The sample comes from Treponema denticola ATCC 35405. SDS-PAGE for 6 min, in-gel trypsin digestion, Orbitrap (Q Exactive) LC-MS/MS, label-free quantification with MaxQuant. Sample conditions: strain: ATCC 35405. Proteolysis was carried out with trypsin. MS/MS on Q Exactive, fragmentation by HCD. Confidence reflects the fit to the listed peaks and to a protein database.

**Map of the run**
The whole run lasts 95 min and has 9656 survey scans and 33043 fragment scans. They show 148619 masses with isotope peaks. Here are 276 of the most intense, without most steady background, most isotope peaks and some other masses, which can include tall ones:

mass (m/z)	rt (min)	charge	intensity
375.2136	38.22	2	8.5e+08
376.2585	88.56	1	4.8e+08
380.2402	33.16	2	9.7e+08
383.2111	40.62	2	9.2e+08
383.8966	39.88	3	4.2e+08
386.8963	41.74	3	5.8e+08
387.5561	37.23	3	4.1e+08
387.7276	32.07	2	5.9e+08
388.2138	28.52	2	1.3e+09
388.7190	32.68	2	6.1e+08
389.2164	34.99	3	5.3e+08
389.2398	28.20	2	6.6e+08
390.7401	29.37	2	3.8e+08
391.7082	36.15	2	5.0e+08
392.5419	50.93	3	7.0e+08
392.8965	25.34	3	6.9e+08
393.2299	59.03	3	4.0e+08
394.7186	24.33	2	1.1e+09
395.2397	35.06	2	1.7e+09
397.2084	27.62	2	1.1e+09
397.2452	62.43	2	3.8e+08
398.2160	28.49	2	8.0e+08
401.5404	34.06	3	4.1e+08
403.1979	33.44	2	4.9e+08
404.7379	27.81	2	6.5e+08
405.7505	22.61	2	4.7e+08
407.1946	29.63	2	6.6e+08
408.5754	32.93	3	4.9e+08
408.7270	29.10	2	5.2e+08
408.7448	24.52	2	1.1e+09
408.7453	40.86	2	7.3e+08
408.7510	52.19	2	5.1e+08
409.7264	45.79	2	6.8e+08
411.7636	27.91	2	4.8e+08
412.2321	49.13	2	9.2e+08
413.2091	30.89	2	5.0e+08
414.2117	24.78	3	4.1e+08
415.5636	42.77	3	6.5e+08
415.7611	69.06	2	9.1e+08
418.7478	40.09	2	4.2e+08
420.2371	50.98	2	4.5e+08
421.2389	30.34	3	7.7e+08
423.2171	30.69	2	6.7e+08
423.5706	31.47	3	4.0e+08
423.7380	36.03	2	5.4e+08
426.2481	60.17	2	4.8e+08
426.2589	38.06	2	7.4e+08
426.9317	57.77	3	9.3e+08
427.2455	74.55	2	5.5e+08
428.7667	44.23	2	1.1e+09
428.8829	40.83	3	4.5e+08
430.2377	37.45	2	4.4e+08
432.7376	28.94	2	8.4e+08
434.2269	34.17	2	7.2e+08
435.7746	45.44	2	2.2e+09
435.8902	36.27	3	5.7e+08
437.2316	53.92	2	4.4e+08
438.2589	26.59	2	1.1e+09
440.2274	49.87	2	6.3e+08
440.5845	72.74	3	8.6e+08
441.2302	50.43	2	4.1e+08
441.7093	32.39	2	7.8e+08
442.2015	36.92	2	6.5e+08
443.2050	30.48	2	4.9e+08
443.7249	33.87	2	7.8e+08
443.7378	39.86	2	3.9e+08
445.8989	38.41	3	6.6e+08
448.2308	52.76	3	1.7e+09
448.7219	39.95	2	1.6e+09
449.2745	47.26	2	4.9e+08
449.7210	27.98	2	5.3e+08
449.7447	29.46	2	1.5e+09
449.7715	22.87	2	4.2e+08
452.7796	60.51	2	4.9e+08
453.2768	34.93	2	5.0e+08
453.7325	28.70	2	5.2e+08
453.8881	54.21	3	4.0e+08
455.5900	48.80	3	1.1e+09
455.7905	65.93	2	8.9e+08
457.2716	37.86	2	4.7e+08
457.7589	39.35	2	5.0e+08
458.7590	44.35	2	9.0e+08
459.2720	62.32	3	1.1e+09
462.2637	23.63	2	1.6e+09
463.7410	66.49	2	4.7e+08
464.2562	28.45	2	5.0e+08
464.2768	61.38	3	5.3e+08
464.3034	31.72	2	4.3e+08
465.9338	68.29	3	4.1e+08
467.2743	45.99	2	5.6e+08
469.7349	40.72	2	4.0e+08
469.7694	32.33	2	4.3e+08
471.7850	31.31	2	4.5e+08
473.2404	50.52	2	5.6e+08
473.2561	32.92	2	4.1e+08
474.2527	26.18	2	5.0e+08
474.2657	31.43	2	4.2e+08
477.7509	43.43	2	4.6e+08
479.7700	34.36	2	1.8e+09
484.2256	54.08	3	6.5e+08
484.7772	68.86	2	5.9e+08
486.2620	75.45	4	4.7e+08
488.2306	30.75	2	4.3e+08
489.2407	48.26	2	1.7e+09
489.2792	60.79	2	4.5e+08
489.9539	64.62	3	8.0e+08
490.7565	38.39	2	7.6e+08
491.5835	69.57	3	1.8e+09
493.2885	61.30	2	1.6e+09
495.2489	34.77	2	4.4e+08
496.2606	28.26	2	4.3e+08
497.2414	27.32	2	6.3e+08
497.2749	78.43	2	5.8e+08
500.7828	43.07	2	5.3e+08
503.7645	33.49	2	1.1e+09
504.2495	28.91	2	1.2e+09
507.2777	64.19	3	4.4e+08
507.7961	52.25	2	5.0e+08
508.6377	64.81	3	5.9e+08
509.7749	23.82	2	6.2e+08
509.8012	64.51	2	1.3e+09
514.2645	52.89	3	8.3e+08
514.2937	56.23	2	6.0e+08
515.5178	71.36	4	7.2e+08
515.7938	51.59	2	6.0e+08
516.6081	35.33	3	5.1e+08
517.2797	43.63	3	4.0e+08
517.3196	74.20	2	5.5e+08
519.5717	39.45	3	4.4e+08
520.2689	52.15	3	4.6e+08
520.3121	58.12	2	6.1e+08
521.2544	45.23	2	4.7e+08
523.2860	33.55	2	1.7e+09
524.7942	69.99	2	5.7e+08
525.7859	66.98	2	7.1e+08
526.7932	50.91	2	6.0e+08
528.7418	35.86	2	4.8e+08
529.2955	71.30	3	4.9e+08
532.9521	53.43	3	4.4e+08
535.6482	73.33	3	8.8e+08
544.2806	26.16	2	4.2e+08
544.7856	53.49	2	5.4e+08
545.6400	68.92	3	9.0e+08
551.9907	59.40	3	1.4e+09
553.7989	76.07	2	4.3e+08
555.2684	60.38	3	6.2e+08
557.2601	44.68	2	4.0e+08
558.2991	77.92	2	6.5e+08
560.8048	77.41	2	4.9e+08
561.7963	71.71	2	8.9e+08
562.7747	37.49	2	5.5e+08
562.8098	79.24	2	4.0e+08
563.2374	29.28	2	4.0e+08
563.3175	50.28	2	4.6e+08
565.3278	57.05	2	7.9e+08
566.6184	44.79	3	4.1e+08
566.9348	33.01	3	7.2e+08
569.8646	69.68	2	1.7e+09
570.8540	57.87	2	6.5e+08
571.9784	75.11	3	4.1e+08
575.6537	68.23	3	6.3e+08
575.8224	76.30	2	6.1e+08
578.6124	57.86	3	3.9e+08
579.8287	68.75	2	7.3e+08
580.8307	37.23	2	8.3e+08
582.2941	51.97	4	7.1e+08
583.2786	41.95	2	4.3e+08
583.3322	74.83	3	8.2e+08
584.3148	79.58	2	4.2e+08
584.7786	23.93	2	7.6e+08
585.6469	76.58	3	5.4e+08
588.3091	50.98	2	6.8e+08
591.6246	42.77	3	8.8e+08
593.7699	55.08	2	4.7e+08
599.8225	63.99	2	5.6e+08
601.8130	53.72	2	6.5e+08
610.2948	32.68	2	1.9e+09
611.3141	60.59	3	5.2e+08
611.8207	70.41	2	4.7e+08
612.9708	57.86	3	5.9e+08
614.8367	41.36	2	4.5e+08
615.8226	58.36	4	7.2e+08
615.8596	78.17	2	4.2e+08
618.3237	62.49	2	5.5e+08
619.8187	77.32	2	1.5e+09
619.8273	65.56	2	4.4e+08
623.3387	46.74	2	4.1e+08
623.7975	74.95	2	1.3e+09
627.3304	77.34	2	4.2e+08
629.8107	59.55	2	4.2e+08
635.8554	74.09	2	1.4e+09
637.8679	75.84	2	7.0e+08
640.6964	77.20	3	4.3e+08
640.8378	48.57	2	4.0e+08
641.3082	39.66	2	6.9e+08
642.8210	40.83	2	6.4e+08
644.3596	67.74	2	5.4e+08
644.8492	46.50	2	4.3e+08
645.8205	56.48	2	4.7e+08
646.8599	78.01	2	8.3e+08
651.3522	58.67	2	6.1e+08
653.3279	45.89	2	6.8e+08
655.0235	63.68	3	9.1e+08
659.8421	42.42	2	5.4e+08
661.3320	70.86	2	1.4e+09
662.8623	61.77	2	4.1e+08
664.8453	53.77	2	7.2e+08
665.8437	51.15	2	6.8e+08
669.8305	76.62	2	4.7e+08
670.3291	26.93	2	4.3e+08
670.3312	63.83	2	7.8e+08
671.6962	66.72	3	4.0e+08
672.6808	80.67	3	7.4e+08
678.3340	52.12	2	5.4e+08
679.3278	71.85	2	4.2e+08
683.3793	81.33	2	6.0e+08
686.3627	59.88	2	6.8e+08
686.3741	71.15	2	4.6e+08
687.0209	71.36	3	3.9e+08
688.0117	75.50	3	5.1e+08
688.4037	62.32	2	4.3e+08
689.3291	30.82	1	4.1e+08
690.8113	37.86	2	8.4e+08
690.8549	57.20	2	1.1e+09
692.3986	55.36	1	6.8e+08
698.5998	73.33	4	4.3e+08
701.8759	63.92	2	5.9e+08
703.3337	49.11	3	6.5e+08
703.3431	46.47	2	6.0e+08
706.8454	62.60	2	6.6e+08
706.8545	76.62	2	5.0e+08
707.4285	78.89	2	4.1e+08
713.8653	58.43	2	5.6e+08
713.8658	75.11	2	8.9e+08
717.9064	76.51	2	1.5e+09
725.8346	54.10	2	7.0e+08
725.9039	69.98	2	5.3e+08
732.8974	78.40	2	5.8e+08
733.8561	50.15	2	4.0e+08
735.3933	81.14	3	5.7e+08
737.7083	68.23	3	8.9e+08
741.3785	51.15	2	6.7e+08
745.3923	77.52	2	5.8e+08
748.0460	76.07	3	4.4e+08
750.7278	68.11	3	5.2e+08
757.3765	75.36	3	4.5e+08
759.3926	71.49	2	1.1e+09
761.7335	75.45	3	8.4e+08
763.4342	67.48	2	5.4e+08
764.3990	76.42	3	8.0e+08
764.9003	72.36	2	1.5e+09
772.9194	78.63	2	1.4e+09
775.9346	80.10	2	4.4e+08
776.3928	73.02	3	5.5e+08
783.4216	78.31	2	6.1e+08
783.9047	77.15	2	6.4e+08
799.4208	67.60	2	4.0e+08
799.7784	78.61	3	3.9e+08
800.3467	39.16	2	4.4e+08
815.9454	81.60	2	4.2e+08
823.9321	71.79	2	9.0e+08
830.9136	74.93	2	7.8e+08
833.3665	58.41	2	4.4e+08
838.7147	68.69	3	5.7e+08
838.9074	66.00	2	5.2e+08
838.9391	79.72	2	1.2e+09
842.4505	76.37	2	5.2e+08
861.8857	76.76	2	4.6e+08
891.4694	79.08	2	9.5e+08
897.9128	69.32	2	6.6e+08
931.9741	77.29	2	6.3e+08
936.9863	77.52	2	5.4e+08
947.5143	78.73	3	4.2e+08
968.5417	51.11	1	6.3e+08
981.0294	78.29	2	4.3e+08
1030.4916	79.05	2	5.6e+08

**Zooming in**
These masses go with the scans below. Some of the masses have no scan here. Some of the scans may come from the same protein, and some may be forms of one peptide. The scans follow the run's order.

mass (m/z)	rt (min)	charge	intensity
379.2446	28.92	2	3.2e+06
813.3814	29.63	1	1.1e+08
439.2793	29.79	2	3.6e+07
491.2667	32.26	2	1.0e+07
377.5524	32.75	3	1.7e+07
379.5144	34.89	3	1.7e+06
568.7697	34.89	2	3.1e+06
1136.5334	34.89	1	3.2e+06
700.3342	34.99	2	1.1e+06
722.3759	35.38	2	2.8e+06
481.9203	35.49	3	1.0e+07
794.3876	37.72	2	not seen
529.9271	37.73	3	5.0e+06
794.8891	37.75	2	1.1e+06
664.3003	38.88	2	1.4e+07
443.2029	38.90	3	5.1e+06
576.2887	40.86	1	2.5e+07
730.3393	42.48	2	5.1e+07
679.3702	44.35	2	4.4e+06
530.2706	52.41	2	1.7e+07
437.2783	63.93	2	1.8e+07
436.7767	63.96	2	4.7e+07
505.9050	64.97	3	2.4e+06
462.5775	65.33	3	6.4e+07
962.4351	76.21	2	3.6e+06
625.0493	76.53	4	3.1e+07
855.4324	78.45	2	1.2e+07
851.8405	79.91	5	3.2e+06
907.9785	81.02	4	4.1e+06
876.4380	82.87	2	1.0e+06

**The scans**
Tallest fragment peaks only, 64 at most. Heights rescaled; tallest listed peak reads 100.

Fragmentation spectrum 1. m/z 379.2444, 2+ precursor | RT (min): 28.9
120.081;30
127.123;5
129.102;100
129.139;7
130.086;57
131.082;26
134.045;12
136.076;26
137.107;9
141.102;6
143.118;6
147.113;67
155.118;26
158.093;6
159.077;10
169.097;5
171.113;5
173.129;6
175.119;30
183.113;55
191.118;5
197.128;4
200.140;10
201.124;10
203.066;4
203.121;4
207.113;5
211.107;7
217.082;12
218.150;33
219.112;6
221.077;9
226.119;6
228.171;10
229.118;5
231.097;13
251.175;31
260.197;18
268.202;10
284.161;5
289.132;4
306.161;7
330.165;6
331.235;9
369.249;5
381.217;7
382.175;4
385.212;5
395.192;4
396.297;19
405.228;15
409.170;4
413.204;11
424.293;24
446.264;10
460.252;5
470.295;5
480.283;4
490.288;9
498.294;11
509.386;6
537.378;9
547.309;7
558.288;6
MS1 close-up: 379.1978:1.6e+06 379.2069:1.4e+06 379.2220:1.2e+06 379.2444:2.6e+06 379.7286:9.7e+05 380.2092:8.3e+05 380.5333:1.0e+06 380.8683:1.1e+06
Putative peptide: LAALELK
Certainty: outside chance
Next best: LGVLDIK (outside chance); SLPSLIK (outside chance)
Source protein: Metallo-beta-lactamase family protein (TDE_1078, Q73NS4), if the peptide is right
Interpreted peaks (top candidate): 129.102: y1-H2O; 130.086: y1-NH3; 147.113: y1; 228.171: a3; 260.197: y2; 369.249: b4; 470.295: a5; 480.283: b5-H2O; 498.294: b5

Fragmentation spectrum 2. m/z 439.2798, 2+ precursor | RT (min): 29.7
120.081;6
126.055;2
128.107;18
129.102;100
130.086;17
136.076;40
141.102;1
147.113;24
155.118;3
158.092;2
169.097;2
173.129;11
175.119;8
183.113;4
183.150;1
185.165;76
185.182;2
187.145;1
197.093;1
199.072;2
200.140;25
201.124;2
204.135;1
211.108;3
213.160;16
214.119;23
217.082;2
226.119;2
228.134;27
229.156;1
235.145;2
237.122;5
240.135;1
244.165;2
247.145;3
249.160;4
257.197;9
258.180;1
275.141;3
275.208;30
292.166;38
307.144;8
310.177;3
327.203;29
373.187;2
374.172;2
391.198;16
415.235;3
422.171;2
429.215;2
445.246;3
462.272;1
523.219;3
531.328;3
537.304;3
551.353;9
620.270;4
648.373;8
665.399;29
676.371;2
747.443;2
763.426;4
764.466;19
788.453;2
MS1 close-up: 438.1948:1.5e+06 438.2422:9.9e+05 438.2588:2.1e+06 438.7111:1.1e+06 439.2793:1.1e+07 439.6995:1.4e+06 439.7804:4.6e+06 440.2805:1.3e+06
Putative peptide: IVNLYKK
Certainty: probable
Source protein: Metallo-beta-lactamase family protein (TDE_1078, Q73NS4)
Interpreted peaks: 129.102: y1-H2O; 130.086: y1-NH3; 136.076: immonium Y; 147.113: y1; 185.165: a2; 200.140: internal NL-CO; 213.160: b2; 214.119: internal VN; 228.134: internal NL; 257.197: y2-H2O; 258.180: y2-NH3; 275.208: y2; 292.166: internal YK; 310.177: b3-NH3; 327.203: b3; 391.198: internal NLY; 551.353: y4; 648.373: y5-NH3; 665.399: y5; 747.443: y6-NH3; 764.466: y6

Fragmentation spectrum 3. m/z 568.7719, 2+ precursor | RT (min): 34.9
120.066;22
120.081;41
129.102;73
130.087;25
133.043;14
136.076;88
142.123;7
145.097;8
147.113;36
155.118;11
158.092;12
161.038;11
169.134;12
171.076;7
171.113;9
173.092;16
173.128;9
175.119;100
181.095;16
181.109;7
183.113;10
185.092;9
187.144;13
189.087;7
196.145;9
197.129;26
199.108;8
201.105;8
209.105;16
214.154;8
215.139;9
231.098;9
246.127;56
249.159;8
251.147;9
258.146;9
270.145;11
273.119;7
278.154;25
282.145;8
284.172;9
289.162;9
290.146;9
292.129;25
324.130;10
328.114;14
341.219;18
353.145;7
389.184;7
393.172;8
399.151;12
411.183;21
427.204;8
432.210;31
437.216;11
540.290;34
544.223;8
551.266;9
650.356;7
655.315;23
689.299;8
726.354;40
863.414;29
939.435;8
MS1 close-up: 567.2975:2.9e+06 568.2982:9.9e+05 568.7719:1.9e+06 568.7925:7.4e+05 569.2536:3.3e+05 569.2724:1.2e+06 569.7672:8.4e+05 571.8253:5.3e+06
Putative peptide: C[+57.0215]IHADIHDR
Certainty: probable
Source protein: Metallo-beta-lactamase family protein (TDE_1078, Q73NS4)
Interpreted peaks: 133.043: a1; 158.092: y1-NH3; 175.119: y1; 246.127: a2; 273.119: y2-NH3; 290.146: y2; 324.130: internal HAD; 393.172: b3-H2O; 411.183: b3; 427.204: y3; 432.210: y7++; 437.216: internal IHAD; 540.290: y4; 655.315: y5; 726.354: y6; 863.414: y7

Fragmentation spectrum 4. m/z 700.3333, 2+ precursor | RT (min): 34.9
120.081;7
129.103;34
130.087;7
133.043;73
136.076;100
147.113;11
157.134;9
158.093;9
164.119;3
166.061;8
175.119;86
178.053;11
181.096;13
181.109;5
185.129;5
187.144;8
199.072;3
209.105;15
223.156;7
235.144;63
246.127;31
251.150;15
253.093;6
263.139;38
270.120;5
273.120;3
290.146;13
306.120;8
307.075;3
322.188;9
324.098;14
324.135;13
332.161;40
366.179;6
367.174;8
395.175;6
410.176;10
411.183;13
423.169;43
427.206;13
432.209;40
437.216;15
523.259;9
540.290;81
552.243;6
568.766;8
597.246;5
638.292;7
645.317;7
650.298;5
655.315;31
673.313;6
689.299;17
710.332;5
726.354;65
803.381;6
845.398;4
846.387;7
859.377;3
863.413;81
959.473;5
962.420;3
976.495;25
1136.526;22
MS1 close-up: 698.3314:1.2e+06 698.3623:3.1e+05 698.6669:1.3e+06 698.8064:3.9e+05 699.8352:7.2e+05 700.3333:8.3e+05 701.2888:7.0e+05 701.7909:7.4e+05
Putative peptide: VYC[+57.0215]IHADIHDR with an M+1 precursor
Certainty: secure
Source protein: Metallo-beta-lactamase family protein (TDE_1078, Q73NS4)
Interpreted peaks: 133.043: immonium C(cam); 136.076: immonium Y; 158.093: y1-NH3; 175.119: y1; 181.109: internal HA-CO; 209.105: internal HA; 223.156: internal IH-CO; 235.144: a2; 251.150: internal IH; 253.093: internal HD; 263.139: b2; 273.120: y2-NH3; 290.146: y2; 322.188: internal IHA; 366.179: internal DIH; 395.175: a3; 410.176: y3-NH3; 411.183: internal C[+57.0215]IH; 423.169: b3; 427.206: y3; 432.209: y7++; 437.216: internal IHAD; 523.259: y4-NH3; 540.290: y4; 568.766: y9++; 638.292: y5-NH3; 645.317: a5; 650.298: y10++; 655.315: y5; 673.313: b5; 726.354: y6; 845.398: y7-H2O; 846.387: y7-NH3; 859.377: b7; 863.413: y7; 959.473: y8-NH3; 976.495: y8; 1136.526: y9

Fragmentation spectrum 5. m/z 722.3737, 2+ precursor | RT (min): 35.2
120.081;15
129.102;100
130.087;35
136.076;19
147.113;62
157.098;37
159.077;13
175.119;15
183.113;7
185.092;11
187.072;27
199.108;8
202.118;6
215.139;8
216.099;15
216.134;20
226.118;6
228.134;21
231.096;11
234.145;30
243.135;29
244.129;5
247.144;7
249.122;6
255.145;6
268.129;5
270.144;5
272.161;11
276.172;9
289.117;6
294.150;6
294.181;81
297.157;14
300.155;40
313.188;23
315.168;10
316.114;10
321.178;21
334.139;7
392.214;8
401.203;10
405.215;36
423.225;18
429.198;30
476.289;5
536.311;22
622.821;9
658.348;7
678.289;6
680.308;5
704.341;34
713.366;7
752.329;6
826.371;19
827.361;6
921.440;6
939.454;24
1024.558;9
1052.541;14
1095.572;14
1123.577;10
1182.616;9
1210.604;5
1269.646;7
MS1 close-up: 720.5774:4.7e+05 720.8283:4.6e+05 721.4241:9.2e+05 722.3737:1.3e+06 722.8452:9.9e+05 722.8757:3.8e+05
Putative peptide: EENPRAEILASSK
Certainty: secure
Source protein: Metallo-beta-lactamase family protein (TDE_1078, Q73NS4)
Interpreted peaks: 129.102: y1-H2O; 130.087: y1-NH3; 147.113: y1; 216.134: y2-H2O; 231.096: a2; 234.145: y2; 272.161: internal LAS; 321.178: y3; 392.214: y4; 536.311: y10++; 680.308: b6-NH3; 713.366: p-H2O++; 826.371: b7; 921.440: b8-H2O; 939.454: b8; 1052.541: b9; 1123.577: b10; 1182.616: a11; 1210.604: b11

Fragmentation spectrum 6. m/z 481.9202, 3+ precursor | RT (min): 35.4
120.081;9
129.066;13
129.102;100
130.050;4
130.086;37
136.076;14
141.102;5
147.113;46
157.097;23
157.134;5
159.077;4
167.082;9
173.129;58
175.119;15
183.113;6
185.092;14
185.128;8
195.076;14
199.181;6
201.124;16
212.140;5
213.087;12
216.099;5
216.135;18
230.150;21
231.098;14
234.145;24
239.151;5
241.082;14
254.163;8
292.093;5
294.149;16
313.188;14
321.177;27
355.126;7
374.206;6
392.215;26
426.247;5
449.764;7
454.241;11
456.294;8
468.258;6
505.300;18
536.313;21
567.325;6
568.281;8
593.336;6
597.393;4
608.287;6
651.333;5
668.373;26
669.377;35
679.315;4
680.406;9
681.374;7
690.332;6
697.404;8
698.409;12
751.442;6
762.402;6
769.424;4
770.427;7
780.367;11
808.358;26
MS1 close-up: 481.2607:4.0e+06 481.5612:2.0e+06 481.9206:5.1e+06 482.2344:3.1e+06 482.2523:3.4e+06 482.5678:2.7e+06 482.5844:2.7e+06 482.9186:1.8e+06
Same neutral mass as scan 5, in a different charge state and at about the same time. Shared peaks include scan 5's y1, y2, y3, y4 and y10++.
Putative peptide: EENPRAEILASSK
Certainty: secure
Source protein: Metallo-beta-lactamase family protein (TDE_1078, Q73NS4)
Interpreted peaks: 129.102: y1-H2O; 130.086: y1-NH3; 147.113: y1; 216.135: y2-H2O; 231.098: a2; 234.145: y2; 241.082: b2-H2O; 321.177: y3; 355.126: b3-H2O; 374.206: y4-H2O; 392.215: y4; 454.241: internal PRAE; 505.300: y5; 536.313: y10++; 567.325: internal PRAEI; 593.336: y11++; 679.315: b6-H2O; 808.358: b7-H2O

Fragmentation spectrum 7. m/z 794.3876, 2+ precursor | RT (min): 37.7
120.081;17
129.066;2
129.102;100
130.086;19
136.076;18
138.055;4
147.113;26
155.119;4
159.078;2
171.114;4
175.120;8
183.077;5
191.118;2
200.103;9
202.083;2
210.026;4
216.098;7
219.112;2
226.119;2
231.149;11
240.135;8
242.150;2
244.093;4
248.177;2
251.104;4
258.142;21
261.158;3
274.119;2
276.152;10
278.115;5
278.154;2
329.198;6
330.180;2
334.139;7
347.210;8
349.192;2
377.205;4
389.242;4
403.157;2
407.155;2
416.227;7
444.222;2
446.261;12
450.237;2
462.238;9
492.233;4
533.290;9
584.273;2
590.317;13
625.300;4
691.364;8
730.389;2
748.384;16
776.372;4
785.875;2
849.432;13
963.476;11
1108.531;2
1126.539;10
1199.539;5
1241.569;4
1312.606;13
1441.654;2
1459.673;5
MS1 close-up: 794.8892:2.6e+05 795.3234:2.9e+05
Putative peptide: KFADYNTGTGSGLEK
Certainty: secure
Source protein: Metallo-beta-lactamase family protein (TDE_1078, Q73NS4)
Interpreted peaks: 120.081: immonium F; 129.102: y1-H2O; 130.086: y1-NH3; 136.076: immonium Y; 147.113: y1; 159.078: internal TG; 171.114: internal GL; 191.118: internal FA-CO; 202.083: internal GSG; 216.098: internal NT; 219.112: internal FA; 248.177: a2; 258.142: y2-H2O; 276.152: y2; 278.115: internal YN; 329.198: b3-H2O; 330.180: b3-NH3; 334.139: internal FAD; 347.210: b3; 389.242: y3; 444.222: b4-H2O; 446.261: y4; 462.238: b4; 533.290: y5; 590.317: y6; 625.300: b5; 691.364: y7; 748.384: y8; 785.875: p-NH3++; 849.432: y9; 963.476: y10; 1108.531: y11-H2O; 1126.539: y11; 1199.539: b12; 1241.569: y12; 1312.606: b13; 1441.654: b14; 1459.673: y14

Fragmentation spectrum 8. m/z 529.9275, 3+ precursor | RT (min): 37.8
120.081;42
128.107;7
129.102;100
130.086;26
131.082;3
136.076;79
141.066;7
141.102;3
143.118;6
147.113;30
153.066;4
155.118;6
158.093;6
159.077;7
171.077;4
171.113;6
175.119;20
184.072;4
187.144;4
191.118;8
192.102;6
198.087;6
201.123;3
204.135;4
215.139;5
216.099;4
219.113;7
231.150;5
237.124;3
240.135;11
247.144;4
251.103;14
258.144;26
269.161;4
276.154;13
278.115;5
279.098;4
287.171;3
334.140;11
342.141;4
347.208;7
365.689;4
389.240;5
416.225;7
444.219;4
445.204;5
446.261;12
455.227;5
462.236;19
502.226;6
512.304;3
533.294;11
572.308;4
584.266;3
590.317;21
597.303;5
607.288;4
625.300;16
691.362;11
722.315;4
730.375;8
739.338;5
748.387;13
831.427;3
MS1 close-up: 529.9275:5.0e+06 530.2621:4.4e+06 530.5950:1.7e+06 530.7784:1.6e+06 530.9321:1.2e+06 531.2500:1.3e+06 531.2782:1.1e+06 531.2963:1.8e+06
Same neutral mass as scan 7, in a different charge state and at about the same time. Shared peaks include that scan's y1, y2, y3, y4, y5, y6, y7 and y8.
Putative peptide: KFADYNTGTGSGLEK
Certainty: secure
Source protein: Metallo-beta-lactamase family protein (TDE_1078, Q73NS4)
Interpreted peaks: 120.081: immonium F; 129.102: y1-H2O; 130.086: y1-NH3; 131.082: internal TG-CO; 136.076: immonium Y; 141.066: internal TG-H2O; 143.118: internal GL-CO; 147.113: y1; 159.077: internal TG; 171.113: internal GL; 191.118: internal FA-CO; 198.087: internal NT-H2O; 216.099: internal NT; 219.113: internal FA; 251.103: internal DY-CO; 258.144: y2-H2O; 276.154: y2; 278.115: internal YN; 279.098: internal DY; 334.140: internal FAD; 347.208: b3; 365.689: y8-H2O++; 389.240: y3; 445.204: b4-NH3; 446.261: y4; 462.236: b4; 533.294: y5; 572.308: y6-H2O; 590.317: y6; 597.303: a5; 607.288: b5-H2O; 625.300: b5; 691.362: y7; 722.315: b6-NH3; 730.375: y8-H2O; 739.338: b6; 748.387: y8; 831.427: y9-H2O

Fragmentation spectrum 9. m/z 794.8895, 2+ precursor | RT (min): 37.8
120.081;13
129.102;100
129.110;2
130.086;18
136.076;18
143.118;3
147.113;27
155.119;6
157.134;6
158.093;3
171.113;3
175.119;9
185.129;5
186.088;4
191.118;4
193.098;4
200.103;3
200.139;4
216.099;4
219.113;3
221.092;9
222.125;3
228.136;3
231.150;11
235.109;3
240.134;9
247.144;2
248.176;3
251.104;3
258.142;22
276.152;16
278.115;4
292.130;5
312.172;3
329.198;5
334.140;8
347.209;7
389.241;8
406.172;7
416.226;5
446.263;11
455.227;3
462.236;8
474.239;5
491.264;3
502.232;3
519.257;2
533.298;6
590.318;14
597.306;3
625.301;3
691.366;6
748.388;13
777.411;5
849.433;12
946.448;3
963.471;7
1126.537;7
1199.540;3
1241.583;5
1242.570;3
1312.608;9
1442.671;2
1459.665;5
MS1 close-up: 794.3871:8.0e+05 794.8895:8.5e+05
Putative peptide: KFADYNTGTGSGLEK with an M+1 precursor
Certainty: secure
Source protein: Metallo-beta-lactamase family protein (TDE_1078, Q73NS4)
Interpreted peaks: 120.081: immonium F; 129.102: y1-H2O; 130.086: y1-NH3; 136.076: immonium Y; 143.118: internal GL-CO; 147.113: y1; 171.113: internal GL; 191.118: internal FA-CO; 216.099: internal NT; 219.113: internal FA; 248.176: a2; 258.142: y2-H2O; 276.152: y2; 278.115: internal YN; 329.198: b3-H2O; 334.140: internal FAD; 347.209: b3; 389.241: y3; 446.263: y4; 462.236: b4; 533.298: y5; 590.318: y6; 597.306: a5; 625.301: b5; 691.366: y7; 748.388: y8; 849.433: y9; 946.448: y10-NH3; 963.471: y10; 1126.537: y11; 1199.540: b12; 1241.583: y12; 1312.608: b13; 1442.671: y14-NH3; 1459.665: y14

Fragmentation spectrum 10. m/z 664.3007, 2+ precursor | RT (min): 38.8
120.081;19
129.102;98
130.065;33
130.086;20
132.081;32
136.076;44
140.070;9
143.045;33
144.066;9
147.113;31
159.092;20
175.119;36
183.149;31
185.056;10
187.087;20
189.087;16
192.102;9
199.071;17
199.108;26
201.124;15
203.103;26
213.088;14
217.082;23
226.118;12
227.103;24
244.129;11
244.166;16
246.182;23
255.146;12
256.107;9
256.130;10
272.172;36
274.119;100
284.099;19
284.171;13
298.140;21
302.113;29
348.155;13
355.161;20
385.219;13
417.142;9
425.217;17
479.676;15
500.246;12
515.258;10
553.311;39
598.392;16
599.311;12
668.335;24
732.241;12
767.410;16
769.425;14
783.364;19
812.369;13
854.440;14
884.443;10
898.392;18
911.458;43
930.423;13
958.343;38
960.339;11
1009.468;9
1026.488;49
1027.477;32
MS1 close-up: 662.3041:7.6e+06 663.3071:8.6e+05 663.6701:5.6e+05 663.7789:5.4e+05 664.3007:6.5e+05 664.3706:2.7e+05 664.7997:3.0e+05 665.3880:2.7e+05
Putative peptide: DWDGSVDSYRK
Certainty: secure
Source protein: Metallo-beta-lactamase family protein (TDE_1078, Q73NS4)
Interpreted peaks: 129.102: y1-H2O; 130.086: y1-NH3; 136.076: immonium Y; 147.113: y1; 159.092: immonium W; 226.118: internal GSV-H2O; 244.129: internal GSV; 274.119: a2; 302.113: b2; 417.142: b3; 553.311: y4; 668.335: y5; 767.410: y6; 854.440: y7; 911.458: y8; 1009.468: y9-NH3; 1026.488: y9

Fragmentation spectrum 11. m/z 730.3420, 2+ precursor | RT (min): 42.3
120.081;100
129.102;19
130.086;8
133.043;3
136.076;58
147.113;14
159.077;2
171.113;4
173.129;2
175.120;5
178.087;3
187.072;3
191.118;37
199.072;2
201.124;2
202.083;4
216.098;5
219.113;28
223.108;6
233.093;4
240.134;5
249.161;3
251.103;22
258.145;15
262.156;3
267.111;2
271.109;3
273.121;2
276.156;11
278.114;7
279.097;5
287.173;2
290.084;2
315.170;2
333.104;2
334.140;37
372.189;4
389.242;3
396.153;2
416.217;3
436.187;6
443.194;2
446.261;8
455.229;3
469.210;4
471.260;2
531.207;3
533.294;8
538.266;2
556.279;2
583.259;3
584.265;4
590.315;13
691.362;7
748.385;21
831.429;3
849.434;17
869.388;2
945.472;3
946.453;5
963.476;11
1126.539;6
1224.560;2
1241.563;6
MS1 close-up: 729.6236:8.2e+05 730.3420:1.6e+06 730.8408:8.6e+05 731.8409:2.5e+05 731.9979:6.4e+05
Compared with scan 7, the neutral mass is about 128.09 Da lighter. Shared peaks include that scan's y5, y6, y7, y8, y9, y10, y11 and y12. Shifted by that mass: scan 7's b3 to 219.113 (b2 here), b4 to 334.140 (b3 here).
Putative peptide: FADYNTGTGSGLEK
Certainty: secure
Source protein: Metallo-beta-lactamase family protein (TDE_1078, Q73NS4)
Interpreted peaks: 120.081: immonium F; 129.102: y1-H2O; 130.086: y1-NH3; 136.076: immonium Y; 147.113: y1; 159.077: internal TG; 171.113: internal GL; 187.072: internal AD; 191.118: a2; 202.083: internal GSG; 216.098: internal NT; 219.113: b2; 251.103: internal DY-CO; 258.145: y2-H2O; 273.121: internal NTG; 276.156: y2; 278.114: internal YN; 279.097: internal DY; 334.140: b3; 389.242: y3; 416.217: y9-H2O++; 446.261: y4; 533.294: y5; 590.315: y6; 691.362: y7; 748.385: y8; 831.429: y9-H2O; 849.434: y9; 945.472: y10-H2O; 946.453: y10-NH3; 963.476: y10; 1126.539: y11; 1241.563: y12

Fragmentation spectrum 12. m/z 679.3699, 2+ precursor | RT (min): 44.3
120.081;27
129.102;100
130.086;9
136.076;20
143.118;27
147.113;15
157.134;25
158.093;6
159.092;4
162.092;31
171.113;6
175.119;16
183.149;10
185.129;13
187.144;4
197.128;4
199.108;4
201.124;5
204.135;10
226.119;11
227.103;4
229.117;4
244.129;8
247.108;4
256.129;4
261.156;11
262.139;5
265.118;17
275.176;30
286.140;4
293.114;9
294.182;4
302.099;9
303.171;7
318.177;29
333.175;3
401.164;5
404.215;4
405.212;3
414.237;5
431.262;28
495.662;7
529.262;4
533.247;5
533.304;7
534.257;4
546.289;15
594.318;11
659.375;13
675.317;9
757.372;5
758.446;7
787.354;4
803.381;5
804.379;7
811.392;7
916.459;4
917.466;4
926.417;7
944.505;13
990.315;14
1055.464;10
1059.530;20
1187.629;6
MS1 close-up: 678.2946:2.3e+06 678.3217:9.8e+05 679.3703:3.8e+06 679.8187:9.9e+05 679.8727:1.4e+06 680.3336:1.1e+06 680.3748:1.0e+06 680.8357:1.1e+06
Putative peptide: AVKDGEVLDLGGGK
Certainty: secure
Source protein: Metallo-beta-lactamase family protein (TDE_1078, Q73NS4)
Interpreted peaks: 129.102: y1-H2O; 130.086: y1-NH3; 143.118: a2; 147.113: y1; 171.113: b2; 204.135: y2; 244.129: y3-NH3; 261.156: y3; 286.140: internal GEV; 302.099: internal DGE; 318.177: y4; 401.164: internal DGEV; 414.237: b4; 431.262: y5; 529.262: y6-NH3; 546.289: y6; 594.318: y12++; 659.375: y7; 758.446: y8; 944.505: y10; 1059.530: y11; 1187.629: y12

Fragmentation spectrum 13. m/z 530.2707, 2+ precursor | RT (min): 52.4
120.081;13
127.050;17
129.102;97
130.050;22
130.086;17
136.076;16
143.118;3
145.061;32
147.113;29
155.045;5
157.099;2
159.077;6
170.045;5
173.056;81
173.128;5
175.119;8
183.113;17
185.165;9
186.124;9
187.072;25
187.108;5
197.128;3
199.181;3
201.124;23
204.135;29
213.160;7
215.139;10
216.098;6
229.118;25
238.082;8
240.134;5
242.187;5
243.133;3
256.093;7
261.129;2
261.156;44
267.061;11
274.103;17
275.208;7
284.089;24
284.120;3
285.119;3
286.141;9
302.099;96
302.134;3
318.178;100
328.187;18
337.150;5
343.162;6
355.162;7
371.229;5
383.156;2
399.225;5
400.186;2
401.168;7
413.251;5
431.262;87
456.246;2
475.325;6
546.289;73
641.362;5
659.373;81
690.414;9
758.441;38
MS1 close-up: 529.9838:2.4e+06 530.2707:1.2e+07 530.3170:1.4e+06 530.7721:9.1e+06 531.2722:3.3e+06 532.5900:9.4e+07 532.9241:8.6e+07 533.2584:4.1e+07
Compared with scan 12, this peptide measures about 298.20 Da lighter. Shared peaks include that scan's y1, y2, y3, y4, y5, y6, y7 and y8.
Putative peptide: DGEVLDLGGGK
Certainty: secure
Source protein: Metallo-beta-lactamase family protein (TDE_1078, Q73NS4)
Interpreted peaks: 129.102: y1-H2O; 130.086: y1-NH3; 145.061: a2; 147.113: y1; 155.045: b2-H2O; 159.077: internal GE-CO; 173.056: b2; 185.165: internal VL-CO; 186.124: y2-H2O; 187.072: internal GE; 187.108: y2-NH3; 201.124: internal EV-CO; 204.135: y2; 213.160: internal VL; 229.118: internal EV; 261.156: y3; 274.103: a3; 284.089: b3-H2O; 286.141: internal GEV; 302.099: b3; 318.178: y4; 328.187: internal VLD; 343.162: internal DLGG; 383.156: b4-H2O; 399.225: internal GEVL; 401.168: b4; 431.262: y5; 546.289: y6; 641.362: y7-H2O; 659.373: y7; 758.441: y8

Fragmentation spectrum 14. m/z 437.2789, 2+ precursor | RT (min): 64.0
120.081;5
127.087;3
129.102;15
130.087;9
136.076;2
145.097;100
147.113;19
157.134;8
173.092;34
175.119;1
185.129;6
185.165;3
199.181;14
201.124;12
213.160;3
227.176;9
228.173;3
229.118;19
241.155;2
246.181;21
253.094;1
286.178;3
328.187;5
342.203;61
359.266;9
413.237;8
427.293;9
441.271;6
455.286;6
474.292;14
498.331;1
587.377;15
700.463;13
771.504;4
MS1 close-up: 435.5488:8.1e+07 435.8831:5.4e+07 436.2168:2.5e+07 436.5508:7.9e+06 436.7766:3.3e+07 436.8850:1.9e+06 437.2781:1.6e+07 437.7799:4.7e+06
Putative peptide: TALIDIVK with an M+1 precursor
Certainty: secure
Source protein: Metallo-beta-lactamase family protein (TDE_1078, Q73NS4)
Interpreted peaks: 129.102: y1-H2O; 130.087: y1-NH3; 145.097: a2; 147.113: y1; 157.134: internal AL-CO; 173.092: b2; 185.129: internal AL; 185.165: internal IV-CO; 199.181: internal LI-CO; 201.124: internal ID-CO; 213.160: internal IV; 227.176: internal LI; 228.173: y2-H2O; 229.118: internal ID; 246.181: y2; 286.178: b3; 328.187: internal DIV; 342.203: internal LID; 359.266: y3; 413.237: internal ALID; 441.271: internal IDIV; 455.286: internal LIDI; 474.292: y4; 587.377: y5; 700.463: y6; 771.504: y7

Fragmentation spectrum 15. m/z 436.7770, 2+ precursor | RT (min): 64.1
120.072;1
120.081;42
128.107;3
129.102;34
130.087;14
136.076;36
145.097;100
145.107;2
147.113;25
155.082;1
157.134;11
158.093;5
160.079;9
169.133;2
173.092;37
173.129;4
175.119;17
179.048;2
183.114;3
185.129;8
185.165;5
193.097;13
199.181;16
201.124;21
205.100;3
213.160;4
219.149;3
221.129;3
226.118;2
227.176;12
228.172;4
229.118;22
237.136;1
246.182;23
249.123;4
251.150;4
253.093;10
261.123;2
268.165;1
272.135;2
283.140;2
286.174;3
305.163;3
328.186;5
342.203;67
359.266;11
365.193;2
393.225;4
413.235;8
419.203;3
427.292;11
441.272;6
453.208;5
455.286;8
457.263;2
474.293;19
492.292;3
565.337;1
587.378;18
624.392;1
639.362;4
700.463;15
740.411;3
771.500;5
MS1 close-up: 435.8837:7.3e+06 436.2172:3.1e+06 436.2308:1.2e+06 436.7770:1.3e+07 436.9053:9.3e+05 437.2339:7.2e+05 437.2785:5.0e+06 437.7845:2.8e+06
Putative peptide: TALIDIVK
Certainty: secure
Source protein: Metallo-beta-lactamase family protein (TDE_1078, Q73NS4)
Interpreted peaks: 129.102: y1-H2O; 130.087: y1-NH3; 145.097: a2; 147.113: y1; 155.082: b2-H2O; 173.092: b2; 228.172: y2-H2O; 246.182: y2; 268.165: b3-H2O; 286.174: b3; 328.186: internal DIV; 342.203: internal LID; 359.266: y3; 441.272: internal IDIV; 455.286: internal LIDI; 457.263: y4-NH3; 474.293: y4; 587.378: y5; 700.463: y6; 771.500: y7

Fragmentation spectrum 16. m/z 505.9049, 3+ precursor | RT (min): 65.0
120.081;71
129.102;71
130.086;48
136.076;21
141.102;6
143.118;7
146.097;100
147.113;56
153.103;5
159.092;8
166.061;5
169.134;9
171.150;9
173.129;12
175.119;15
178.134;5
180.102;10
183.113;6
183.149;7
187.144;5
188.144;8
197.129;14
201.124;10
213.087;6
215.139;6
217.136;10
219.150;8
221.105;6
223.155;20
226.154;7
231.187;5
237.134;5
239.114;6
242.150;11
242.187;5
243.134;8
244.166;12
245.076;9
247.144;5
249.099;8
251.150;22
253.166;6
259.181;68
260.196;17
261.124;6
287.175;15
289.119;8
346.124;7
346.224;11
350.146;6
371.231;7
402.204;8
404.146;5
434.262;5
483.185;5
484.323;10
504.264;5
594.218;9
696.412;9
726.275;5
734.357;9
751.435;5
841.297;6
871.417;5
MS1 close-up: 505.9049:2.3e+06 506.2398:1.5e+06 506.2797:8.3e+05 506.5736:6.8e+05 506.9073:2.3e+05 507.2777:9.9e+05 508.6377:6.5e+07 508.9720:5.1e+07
Putative peptide: [+26.0157]-IFDDQHTEDELK
Certainty: probable
Source protein: Metallo-beta-lactamase family protein (TDE_1078, Q73NS4)
Interpreted peaks: 120.081: immonium F; 129.102: y1-H2O; 130.086: y1-NH3; 147.113: y1; 242.187: y2-H2O; 259.181: a2; 260.196: y2; 287.175: b2; 346.124: internal TED; 371.231: y3-H2O; 402.204: b3; 483.185: internal HTED; 504.264: y4; 734.357: y6; 871.417: y7

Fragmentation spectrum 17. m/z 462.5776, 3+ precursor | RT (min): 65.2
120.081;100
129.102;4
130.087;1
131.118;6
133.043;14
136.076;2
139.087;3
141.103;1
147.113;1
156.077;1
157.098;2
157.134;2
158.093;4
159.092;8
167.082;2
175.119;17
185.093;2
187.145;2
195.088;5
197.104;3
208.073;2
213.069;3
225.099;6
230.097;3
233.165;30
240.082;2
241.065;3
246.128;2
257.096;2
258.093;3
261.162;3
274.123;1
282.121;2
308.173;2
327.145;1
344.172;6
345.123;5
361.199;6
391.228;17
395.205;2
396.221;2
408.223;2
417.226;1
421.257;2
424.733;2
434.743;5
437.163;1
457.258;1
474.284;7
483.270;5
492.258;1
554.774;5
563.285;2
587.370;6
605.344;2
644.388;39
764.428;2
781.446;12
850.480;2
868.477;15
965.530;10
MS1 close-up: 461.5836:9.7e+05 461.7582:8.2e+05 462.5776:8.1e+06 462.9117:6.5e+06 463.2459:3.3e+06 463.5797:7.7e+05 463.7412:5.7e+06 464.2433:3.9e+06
Putative peptide: FIC[+57.0215]PSHGLLWR
Certainty: secure
Source protein: Metallo-beta-lactamase family protein (TDE_1078, Q73NS4)
Interpreted peaks: 120.081: immonium F; 133.043: immonium C(cam); 157.098: internal PS-CO; 158.093: y1-NH3; 159.092: immonium W; 167.082: internal PS-H2O; 175.119: y1; 185.093: internal PS; 195.088: internal HG; 197.104: internal SH-CO; 225.099: internal SH; 230.097: internal C[+57.0215]P-CO; 233.165: a2; 246.128: internal IC[+57.0215]-CO; 258.093: internal C[+57.0215]P; 261.162: b2; 274.123: internal IC[+57.0215]; 282.121: internal SHG; 308.173: internal HGL; 344.172: y2-NH3; 345.123: internal C[+57.0215]PS; 361.199: y2; 391.228: y6++; 395.205: internal SHGL; 421.257: internal HGLL; 434.743: y7++; 457.258: y3-NH3; 474.284: y3; 483.270: y8++; 492.258: internal PSHGL; 554.774: y9-NH3++; 563.285: y9++; 587.370: y4; 605.344: internal PSHGLL; 644.388: y5; 764.428: y6-NH3; 781.446: y6; 850.480: y7-H2O; 868.477: y7; 965.530: y8

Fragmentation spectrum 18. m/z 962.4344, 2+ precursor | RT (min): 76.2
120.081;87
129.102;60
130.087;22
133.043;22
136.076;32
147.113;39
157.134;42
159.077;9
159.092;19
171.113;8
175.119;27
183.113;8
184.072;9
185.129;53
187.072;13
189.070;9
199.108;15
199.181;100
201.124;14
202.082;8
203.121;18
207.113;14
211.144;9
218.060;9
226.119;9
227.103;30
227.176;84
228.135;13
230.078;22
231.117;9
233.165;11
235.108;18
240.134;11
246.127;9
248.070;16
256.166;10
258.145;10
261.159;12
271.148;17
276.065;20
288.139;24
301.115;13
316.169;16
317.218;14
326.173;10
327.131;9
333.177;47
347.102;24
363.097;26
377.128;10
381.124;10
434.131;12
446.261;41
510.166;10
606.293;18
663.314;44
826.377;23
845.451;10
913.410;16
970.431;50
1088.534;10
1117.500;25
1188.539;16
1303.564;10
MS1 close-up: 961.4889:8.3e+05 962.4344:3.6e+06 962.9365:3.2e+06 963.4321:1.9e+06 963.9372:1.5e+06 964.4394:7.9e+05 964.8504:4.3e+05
Putative peptide: ILFSC[+57.0215]DAFGSYGC[+57.0215]IGEK
Certainty: secure
Source protein: Metallo-beta-lactamase family protein (TDE_1078, Q73NS4)
Interpreted peaks: 120.081: immonium F; 129.102: y1-H2O; 130.087: y1-NH3; 133.043: immonium C(cam); 136.076: immonium Y; 147.113: y1; 159.077: internal DA-CO; 171.113: internal IG; 187.072: internal DA; 199.181: a2; 207.113: internal FS-CO; 218.060: internal GC[+57.0215]; 227.176: b2; 233.165: internal LF-CO; 235.108: internal FS; 248.070: internal SC[+57.0215]; 258.145: y2-H2O; 261.159: internal LF; 276.065: internal C[+57.0215]D; 333.177: y3; 347.102: internal C[+57.0215]DA; 363.097: internal SC[+57.0215]D; 381.124: internal YGC[+57.0215]; 446.261: y4; 510.166: internal FSC[+57.0215]D; 606.293: y5; 663.314: y6; 826.377: y7; 913.410: y8; 970.431: y9; 1117.500: y10; 1188.539: y11; 1303.564: y12

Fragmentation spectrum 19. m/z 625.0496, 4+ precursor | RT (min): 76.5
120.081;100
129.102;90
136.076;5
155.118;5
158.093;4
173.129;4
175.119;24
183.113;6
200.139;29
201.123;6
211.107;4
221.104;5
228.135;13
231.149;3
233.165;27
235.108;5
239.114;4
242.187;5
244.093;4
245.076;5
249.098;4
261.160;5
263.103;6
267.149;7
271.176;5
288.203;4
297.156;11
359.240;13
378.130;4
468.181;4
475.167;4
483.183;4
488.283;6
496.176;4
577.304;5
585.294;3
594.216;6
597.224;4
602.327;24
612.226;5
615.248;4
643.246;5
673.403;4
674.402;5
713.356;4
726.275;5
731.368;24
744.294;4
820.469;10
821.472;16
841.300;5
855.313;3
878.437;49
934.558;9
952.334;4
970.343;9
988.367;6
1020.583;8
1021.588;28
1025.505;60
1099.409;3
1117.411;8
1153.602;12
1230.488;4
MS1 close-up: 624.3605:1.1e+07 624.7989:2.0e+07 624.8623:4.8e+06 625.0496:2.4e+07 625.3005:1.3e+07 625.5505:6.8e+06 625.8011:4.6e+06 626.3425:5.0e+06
Putative peptide: IFDDQHTEDELKFFENEALR with an M+1 precursor
Certainty: secure
Source protein: Metallo-beta-lactamase family protein (TDE_1078, Q73NS4)
Interpreted peaks: 120.081: immonium F; 158.093: y1-NH3; 175.119: y1; 221.104: internal HT-H2O; 233.165: a2; 235.108: internal FD-CO; 239.114: internal HT; 242.187: internal LK; 244.093: internal DQ; 245.076: internal ED; 261.160: b2; 263.103: internal FD; 271.176: y2-NH3; 288.203: y2; 359.240: y3; 378.130: internal FDD; 475.167: internal TEDE; 483.183: internal HTED; 488.283: y4; 496.176: internal DDQH; 577.304: y9++; 585.294: y5-NH3; 602.327: y5; 713.356: y6-H2O; 731.368: y6; 878.437: y7; 1025.505: y8; 1153.602: y9; 1230.488: b10

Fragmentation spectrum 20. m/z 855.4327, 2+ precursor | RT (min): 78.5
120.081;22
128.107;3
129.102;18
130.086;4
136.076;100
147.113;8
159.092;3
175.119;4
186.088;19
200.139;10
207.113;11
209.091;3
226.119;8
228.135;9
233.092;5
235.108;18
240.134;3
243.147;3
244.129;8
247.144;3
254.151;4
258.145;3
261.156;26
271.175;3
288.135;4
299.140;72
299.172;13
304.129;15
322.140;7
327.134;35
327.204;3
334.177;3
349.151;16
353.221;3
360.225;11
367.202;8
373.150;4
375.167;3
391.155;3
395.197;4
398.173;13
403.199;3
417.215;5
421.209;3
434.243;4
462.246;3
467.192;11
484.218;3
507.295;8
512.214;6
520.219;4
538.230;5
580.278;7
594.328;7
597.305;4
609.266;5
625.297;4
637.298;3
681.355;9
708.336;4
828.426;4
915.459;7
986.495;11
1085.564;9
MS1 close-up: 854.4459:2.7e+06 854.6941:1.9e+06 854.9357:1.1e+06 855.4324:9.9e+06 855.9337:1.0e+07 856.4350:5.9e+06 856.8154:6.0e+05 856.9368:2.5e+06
Putative peptide: YYANIVASFSSFVNK
Certainty: secure
Source protein: Metallo-beta-lactamase family protein (TDE_1078, Q73NS4)
Interpreted peaks: 120.081: immonium F; 129.102: y1-H2O; 130.086: y1-NH3; 136.076: immonium Y; 147.113: y1; 186.088: internal AN; 200.139: internal NI-CO; 207.113: internal YA-CO; 228.135: internal NI; 235.108: internal YA; 240.134: internal VAS-H2O; 243.147: y2-H2O; 244.129: y2-NH3; 247.144: internal FV; 258.145: internal VAS; 261.156: y2; 299.140: a2; 299.172: internal ANI; 304.129: internal SFS-H2O; 322.140: internal SFS; 327.134: b2; 327.204: internal NIV; 334.177: internal SFV; 349.151: internal YAN; 360.225: y3; 398.173: b3; 421.209: internal SSFV; 484.218: a4; 507.295: y4; 512.214: b4; 594.328: y5; 597.305: a5; 625.297: b5; 681.355: y6; 828.426: y7; 915.459: y8; 986.495: y9; 1085.564: y10

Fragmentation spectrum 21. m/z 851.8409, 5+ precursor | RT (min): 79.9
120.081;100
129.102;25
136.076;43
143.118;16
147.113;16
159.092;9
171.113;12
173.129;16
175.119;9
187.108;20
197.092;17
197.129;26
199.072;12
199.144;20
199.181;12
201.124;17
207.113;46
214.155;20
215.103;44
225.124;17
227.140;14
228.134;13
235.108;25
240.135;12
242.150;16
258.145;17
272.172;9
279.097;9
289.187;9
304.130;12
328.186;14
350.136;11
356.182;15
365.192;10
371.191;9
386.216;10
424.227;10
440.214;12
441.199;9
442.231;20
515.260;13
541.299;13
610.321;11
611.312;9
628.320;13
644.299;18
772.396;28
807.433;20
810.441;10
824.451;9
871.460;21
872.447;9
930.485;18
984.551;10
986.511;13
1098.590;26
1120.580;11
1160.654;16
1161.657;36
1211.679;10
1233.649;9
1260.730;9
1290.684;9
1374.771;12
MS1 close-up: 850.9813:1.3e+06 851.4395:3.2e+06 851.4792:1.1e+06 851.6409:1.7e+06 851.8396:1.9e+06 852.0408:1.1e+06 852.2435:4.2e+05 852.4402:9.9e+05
Putative peptide: QLESIGLSFSSFDYVILNHLEPDHADLINLVKEENPR with an M+3 precursor
Certainty: probable
Source protein: Metallo-beta-lactamase family protein (TDE_1078, Q73NS4)
Interpreted peaks: 120.081: immonium F; 136.076: immonium Y; 143.118: internal IG-CO; 171.113: internal IG; 173.129: internal SI-CO; 175.119: y1; 201.124: internal SI; 207.113: internal SF-CO; 214.155: a2; 225.124: b2-NH3; 228.134: internal LN; 235.108: internal SF; 240.135: internal KE-H2O; 242.150: b2; 258.145: internal KE; 272.172: y2; 279.097: internal DY; 350.136: internal SFD; 365.192: internal LNH; 371.191: b3; 386.216: y3; 440.214: b4-H2O; 441.199: b4-NH3; 515.260: y4; 610.321: b6-H2O; 611.312: b6-NH3; 644.299: y5; 772.396: y6; 810.441: b8-H2O; 824.451: y14++; 871.460: y7; 930.485: y16++; 984.551: y8; 1098.590: y9; 1211.679: y10; 1233.649: y21++

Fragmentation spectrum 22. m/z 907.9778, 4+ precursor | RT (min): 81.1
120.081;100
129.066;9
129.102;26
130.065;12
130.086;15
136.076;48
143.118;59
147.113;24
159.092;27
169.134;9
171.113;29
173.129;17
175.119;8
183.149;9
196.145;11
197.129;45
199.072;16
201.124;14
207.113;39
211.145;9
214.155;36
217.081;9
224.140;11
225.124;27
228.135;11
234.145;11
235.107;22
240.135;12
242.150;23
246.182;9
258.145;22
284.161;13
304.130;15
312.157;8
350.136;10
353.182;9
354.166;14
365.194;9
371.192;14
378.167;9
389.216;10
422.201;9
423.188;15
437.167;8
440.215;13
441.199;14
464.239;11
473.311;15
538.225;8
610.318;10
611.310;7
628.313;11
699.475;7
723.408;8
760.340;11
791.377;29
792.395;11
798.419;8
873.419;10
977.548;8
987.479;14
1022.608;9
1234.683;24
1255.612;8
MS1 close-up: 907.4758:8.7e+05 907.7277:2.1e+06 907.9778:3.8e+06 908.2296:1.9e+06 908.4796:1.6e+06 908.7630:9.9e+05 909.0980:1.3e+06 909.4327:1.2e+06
Putative peptide: QLESIGLSFSSFDYVILNHLEPDHADLINLVK with an M+2 precursor
Certainty: probable
Source protein: Metallo-beta-lactamase family protein (TDE_1078, Q73NS4)
Interpreted peaks: 120.081: immonium F; 129.102: y1-H2O; 130.086: y1-NH3; 136.076: immonium Y; 143.118: internal IG-CO; 147.113: y1; 171.113: internal IG; 173.129: internal SI-CO; 199.072: internal ES-H2O; 201.124: internal SI; 207.113: internal SF-CO; 214.155: a2; 217.081: internal ES; 224.140: b2-H2O; 225.124: b2-NH3; 228.135: internal LN; 235.107: internal SF; 240.135: internal SIG-H2O; 242.150: b2; 246.182: y2; 258.145: internal SIG; 350.136: internal SFD; 353.182: b3-H2O; 354.166: b3-NH3; 365.194: internal LNH; 371.192: b3; 378.167: internal DYV; 437.167: internal SSFD; 440.215: b4-H2O; 441.199: b4-NH3; 473.311: y4; 610.318: b6-H2O; 611.310: b6-NH3; 699.475: y6; 723.408: b7-H2O; 798.419: y14-H2O++; 977.548: y17++; 1022.608: y9; 1234.683: y11

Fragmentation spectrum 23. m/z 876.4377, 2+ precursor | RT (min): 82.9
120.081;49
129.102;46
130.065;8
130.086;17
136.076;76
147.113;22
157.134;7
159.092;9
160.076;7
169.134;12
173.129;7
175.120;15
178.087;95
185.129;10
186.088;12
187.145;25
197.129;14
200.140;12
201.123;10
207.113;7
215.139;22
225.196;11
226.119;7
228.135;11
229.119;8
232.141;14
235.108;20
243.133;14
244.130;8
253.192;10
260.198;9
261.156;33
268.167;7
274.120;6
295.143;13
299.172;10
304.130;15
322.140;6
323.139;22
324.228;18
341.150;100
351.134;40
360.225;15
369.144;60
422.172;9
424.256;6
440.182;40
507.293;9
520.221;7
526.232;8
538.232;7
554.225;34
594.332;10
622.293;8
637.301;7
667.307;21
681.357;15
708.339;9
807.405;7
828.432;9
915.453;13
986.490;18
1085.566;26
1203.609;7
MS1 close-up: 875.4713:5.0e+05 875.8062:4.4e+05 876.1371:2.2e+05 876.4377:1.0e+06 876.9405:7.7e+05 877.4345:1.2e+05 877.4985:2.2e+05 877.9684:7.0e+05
Against scan 20, this peptide measures about 42.01 Da heavier. Recurring here: scan 20's y2, y3, y4, y6, y7, y8, y9 and y10. Moved by the same mass: that scan's b2 to 369.144, b3 to 440.182, b4 to 554.225, b5 to 667.307.
Putative peptide: [+42.0106]-YYANIVASFSSFVNK
Certainty: probable
Source protein: Metallo-beta-lactamase family protein (TDE_1078, Q73NS4)
Interpreted peaks: 120.081: immonium F; 129.102: y1-H2O; 130.086: y1-NH3; 136.076: immonium Y; 147.113: y1; 178.087: a1; 186.088: internal AN; 200.140: internal NI-CO; 207.113: internal YA-CO; 228.135: internal NI; 235.108: internal YA; 244.130: y2-NH3; 261.156: y2; 299.172: internal ANI; 304.130: internal SFS-H2O; 322.140: internal SFS; 341.150: a2; 351.134: b2-H2O; 360.225: y3; 369.144: b2; 422.172: b3-H2O; 440.182: b3; 507.293: y4; 526.232: a4; 554.225: b4; 667.307: b5; 681.357: y6; 828.432: y7; 915.453: y8; 986.490: y9; 1085.566: y10

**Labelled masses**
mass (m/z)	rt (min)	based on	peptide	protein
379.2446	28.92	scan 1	LAALELK (only a guess)	Metallo-beta-lactamase family protein (Q73NS4), if the peptide is right
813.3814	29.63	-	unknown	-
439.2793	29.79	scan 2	IVNLYKK	Metallo-beta-lactamase family protein (Q73NS4)
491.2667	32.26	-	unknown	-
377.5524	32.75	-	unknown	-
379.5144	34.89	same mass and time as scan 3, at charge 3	C[+57.0215]IHADIHDR	Metallo-beta-lactamase family protein (Q73NS4)
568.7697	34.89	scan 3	C[+57.0215]IHADIHDR	Metallo-beta-lactamase family protein (Q73NS4)
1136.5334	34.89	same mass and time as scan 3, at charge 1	C[+57.0215]IHADIHDR	Metallo-beta-lactamase family protein (Q73NS4)
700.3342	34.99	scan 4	VYC[+57.0215]IHADIHDR with an M+1 precursor	Metallo-beta-lactamase family protein (Q73NS4)
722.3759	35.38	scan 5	EENPRAEILASSK	Metallo-beta-lactamase family protein (Q73NS4)
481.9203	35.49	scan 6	EENPRAEILASSK	Metallo-beta-lactamase family protein (Q73NS4)
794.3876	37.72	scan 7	KFADYNTGTGSGLEK	Metallo-beta-lactamase family protein (Q73NS4)
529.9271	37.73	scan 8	KFADYNTGTGSGLEK	Metallo-beta-lactamase family protein (Q73NS4)
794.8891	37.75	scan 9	KFADYNTGTGSGLEK with an M+1 precursor	Metallo-beta-lactamase family protein (Q73NS4)
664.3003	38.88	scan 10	DWDGSVDSYRK	Metallo-beta-lactamase family protein (Q73NS4)
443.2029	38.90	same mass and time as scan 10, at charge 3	DWDGSVDSYRK	Metallo-beta-lactamase family protein (Q73NS4)
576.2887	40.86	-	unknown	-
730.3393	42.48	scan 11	FADYNTGTGSGLEK	Metallo-beta-lactamase family protein (Q73NS4)
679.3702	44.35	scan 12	AVKDGEVLDLGGGK	Metallo-beta-lactamase family protein (Q73NS4)
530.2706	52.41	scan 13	DGEVLDLGGGK	Metallo-beta-lactamase family protein (Q73NS4)
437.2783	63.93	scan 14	TALIDIVK with an M+1 precursor	Metallo-beta-lactamase family protein (Q73NS4)
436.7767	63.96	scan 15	TALIDIVK	Metallo-beta-lactamase family protein (Q73NS4)
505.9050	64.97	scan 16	[+26.0157]-IFDDQHTEDELK	Metallo-beta-lactamase family protein (Q73NS4)
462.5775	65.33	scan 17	FIC[+57.0215]PSHGLLWR	Metallo-beta-lactamase family protein (Q73NS4)
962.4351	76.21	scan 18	ILFSC[+57.0215]DAFGSYGC[+57.0215]IGEK	Metallo-beta-lactamase family protein (Q73NS4)
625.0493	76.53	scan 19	IFDDQHTEDELKFFENEALR with an M+1 precursor	Metallo-beta-lactamase family protein (Q73NS4)
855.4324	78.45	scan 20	YYANIVASFSSFVNK	Metallo-beta-lactamase family protein (Q73NS4)
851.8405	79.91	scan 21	QLESIGLSFSSFDYVILNHLEPDHADLINLVKEENPR with an M+3 precursor	Metallo-beta-lactamase family protein (Q73NS4)
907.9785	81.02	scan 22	QLESIGLSFSSFDYVILNHLEPDHADLINLVK with an M+2 precursor	Metallo-beta-lactamase family protein (Q73NS4)
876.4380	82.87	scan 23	[+42.0106]-YYANIVASFSSFVNK	Metallo-beta-lactamase family protein (Q73NS4)

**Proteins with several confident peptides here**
- Scans 2, 3, 4, 5, 6, 7, 8, 9, 10, 11, 12, 13, 14, 15, 16, 17, 18, 19, 20, 21, 22 and 23: 17 peptides of Metallo-beta-lactamase family protein (TDE_1078, Q73NS4). These scans cover residues 10-20, 46-109, 126-139, 164-215, 227-237 and 243-263 of its 408 residues. Scan 1 may belong here too.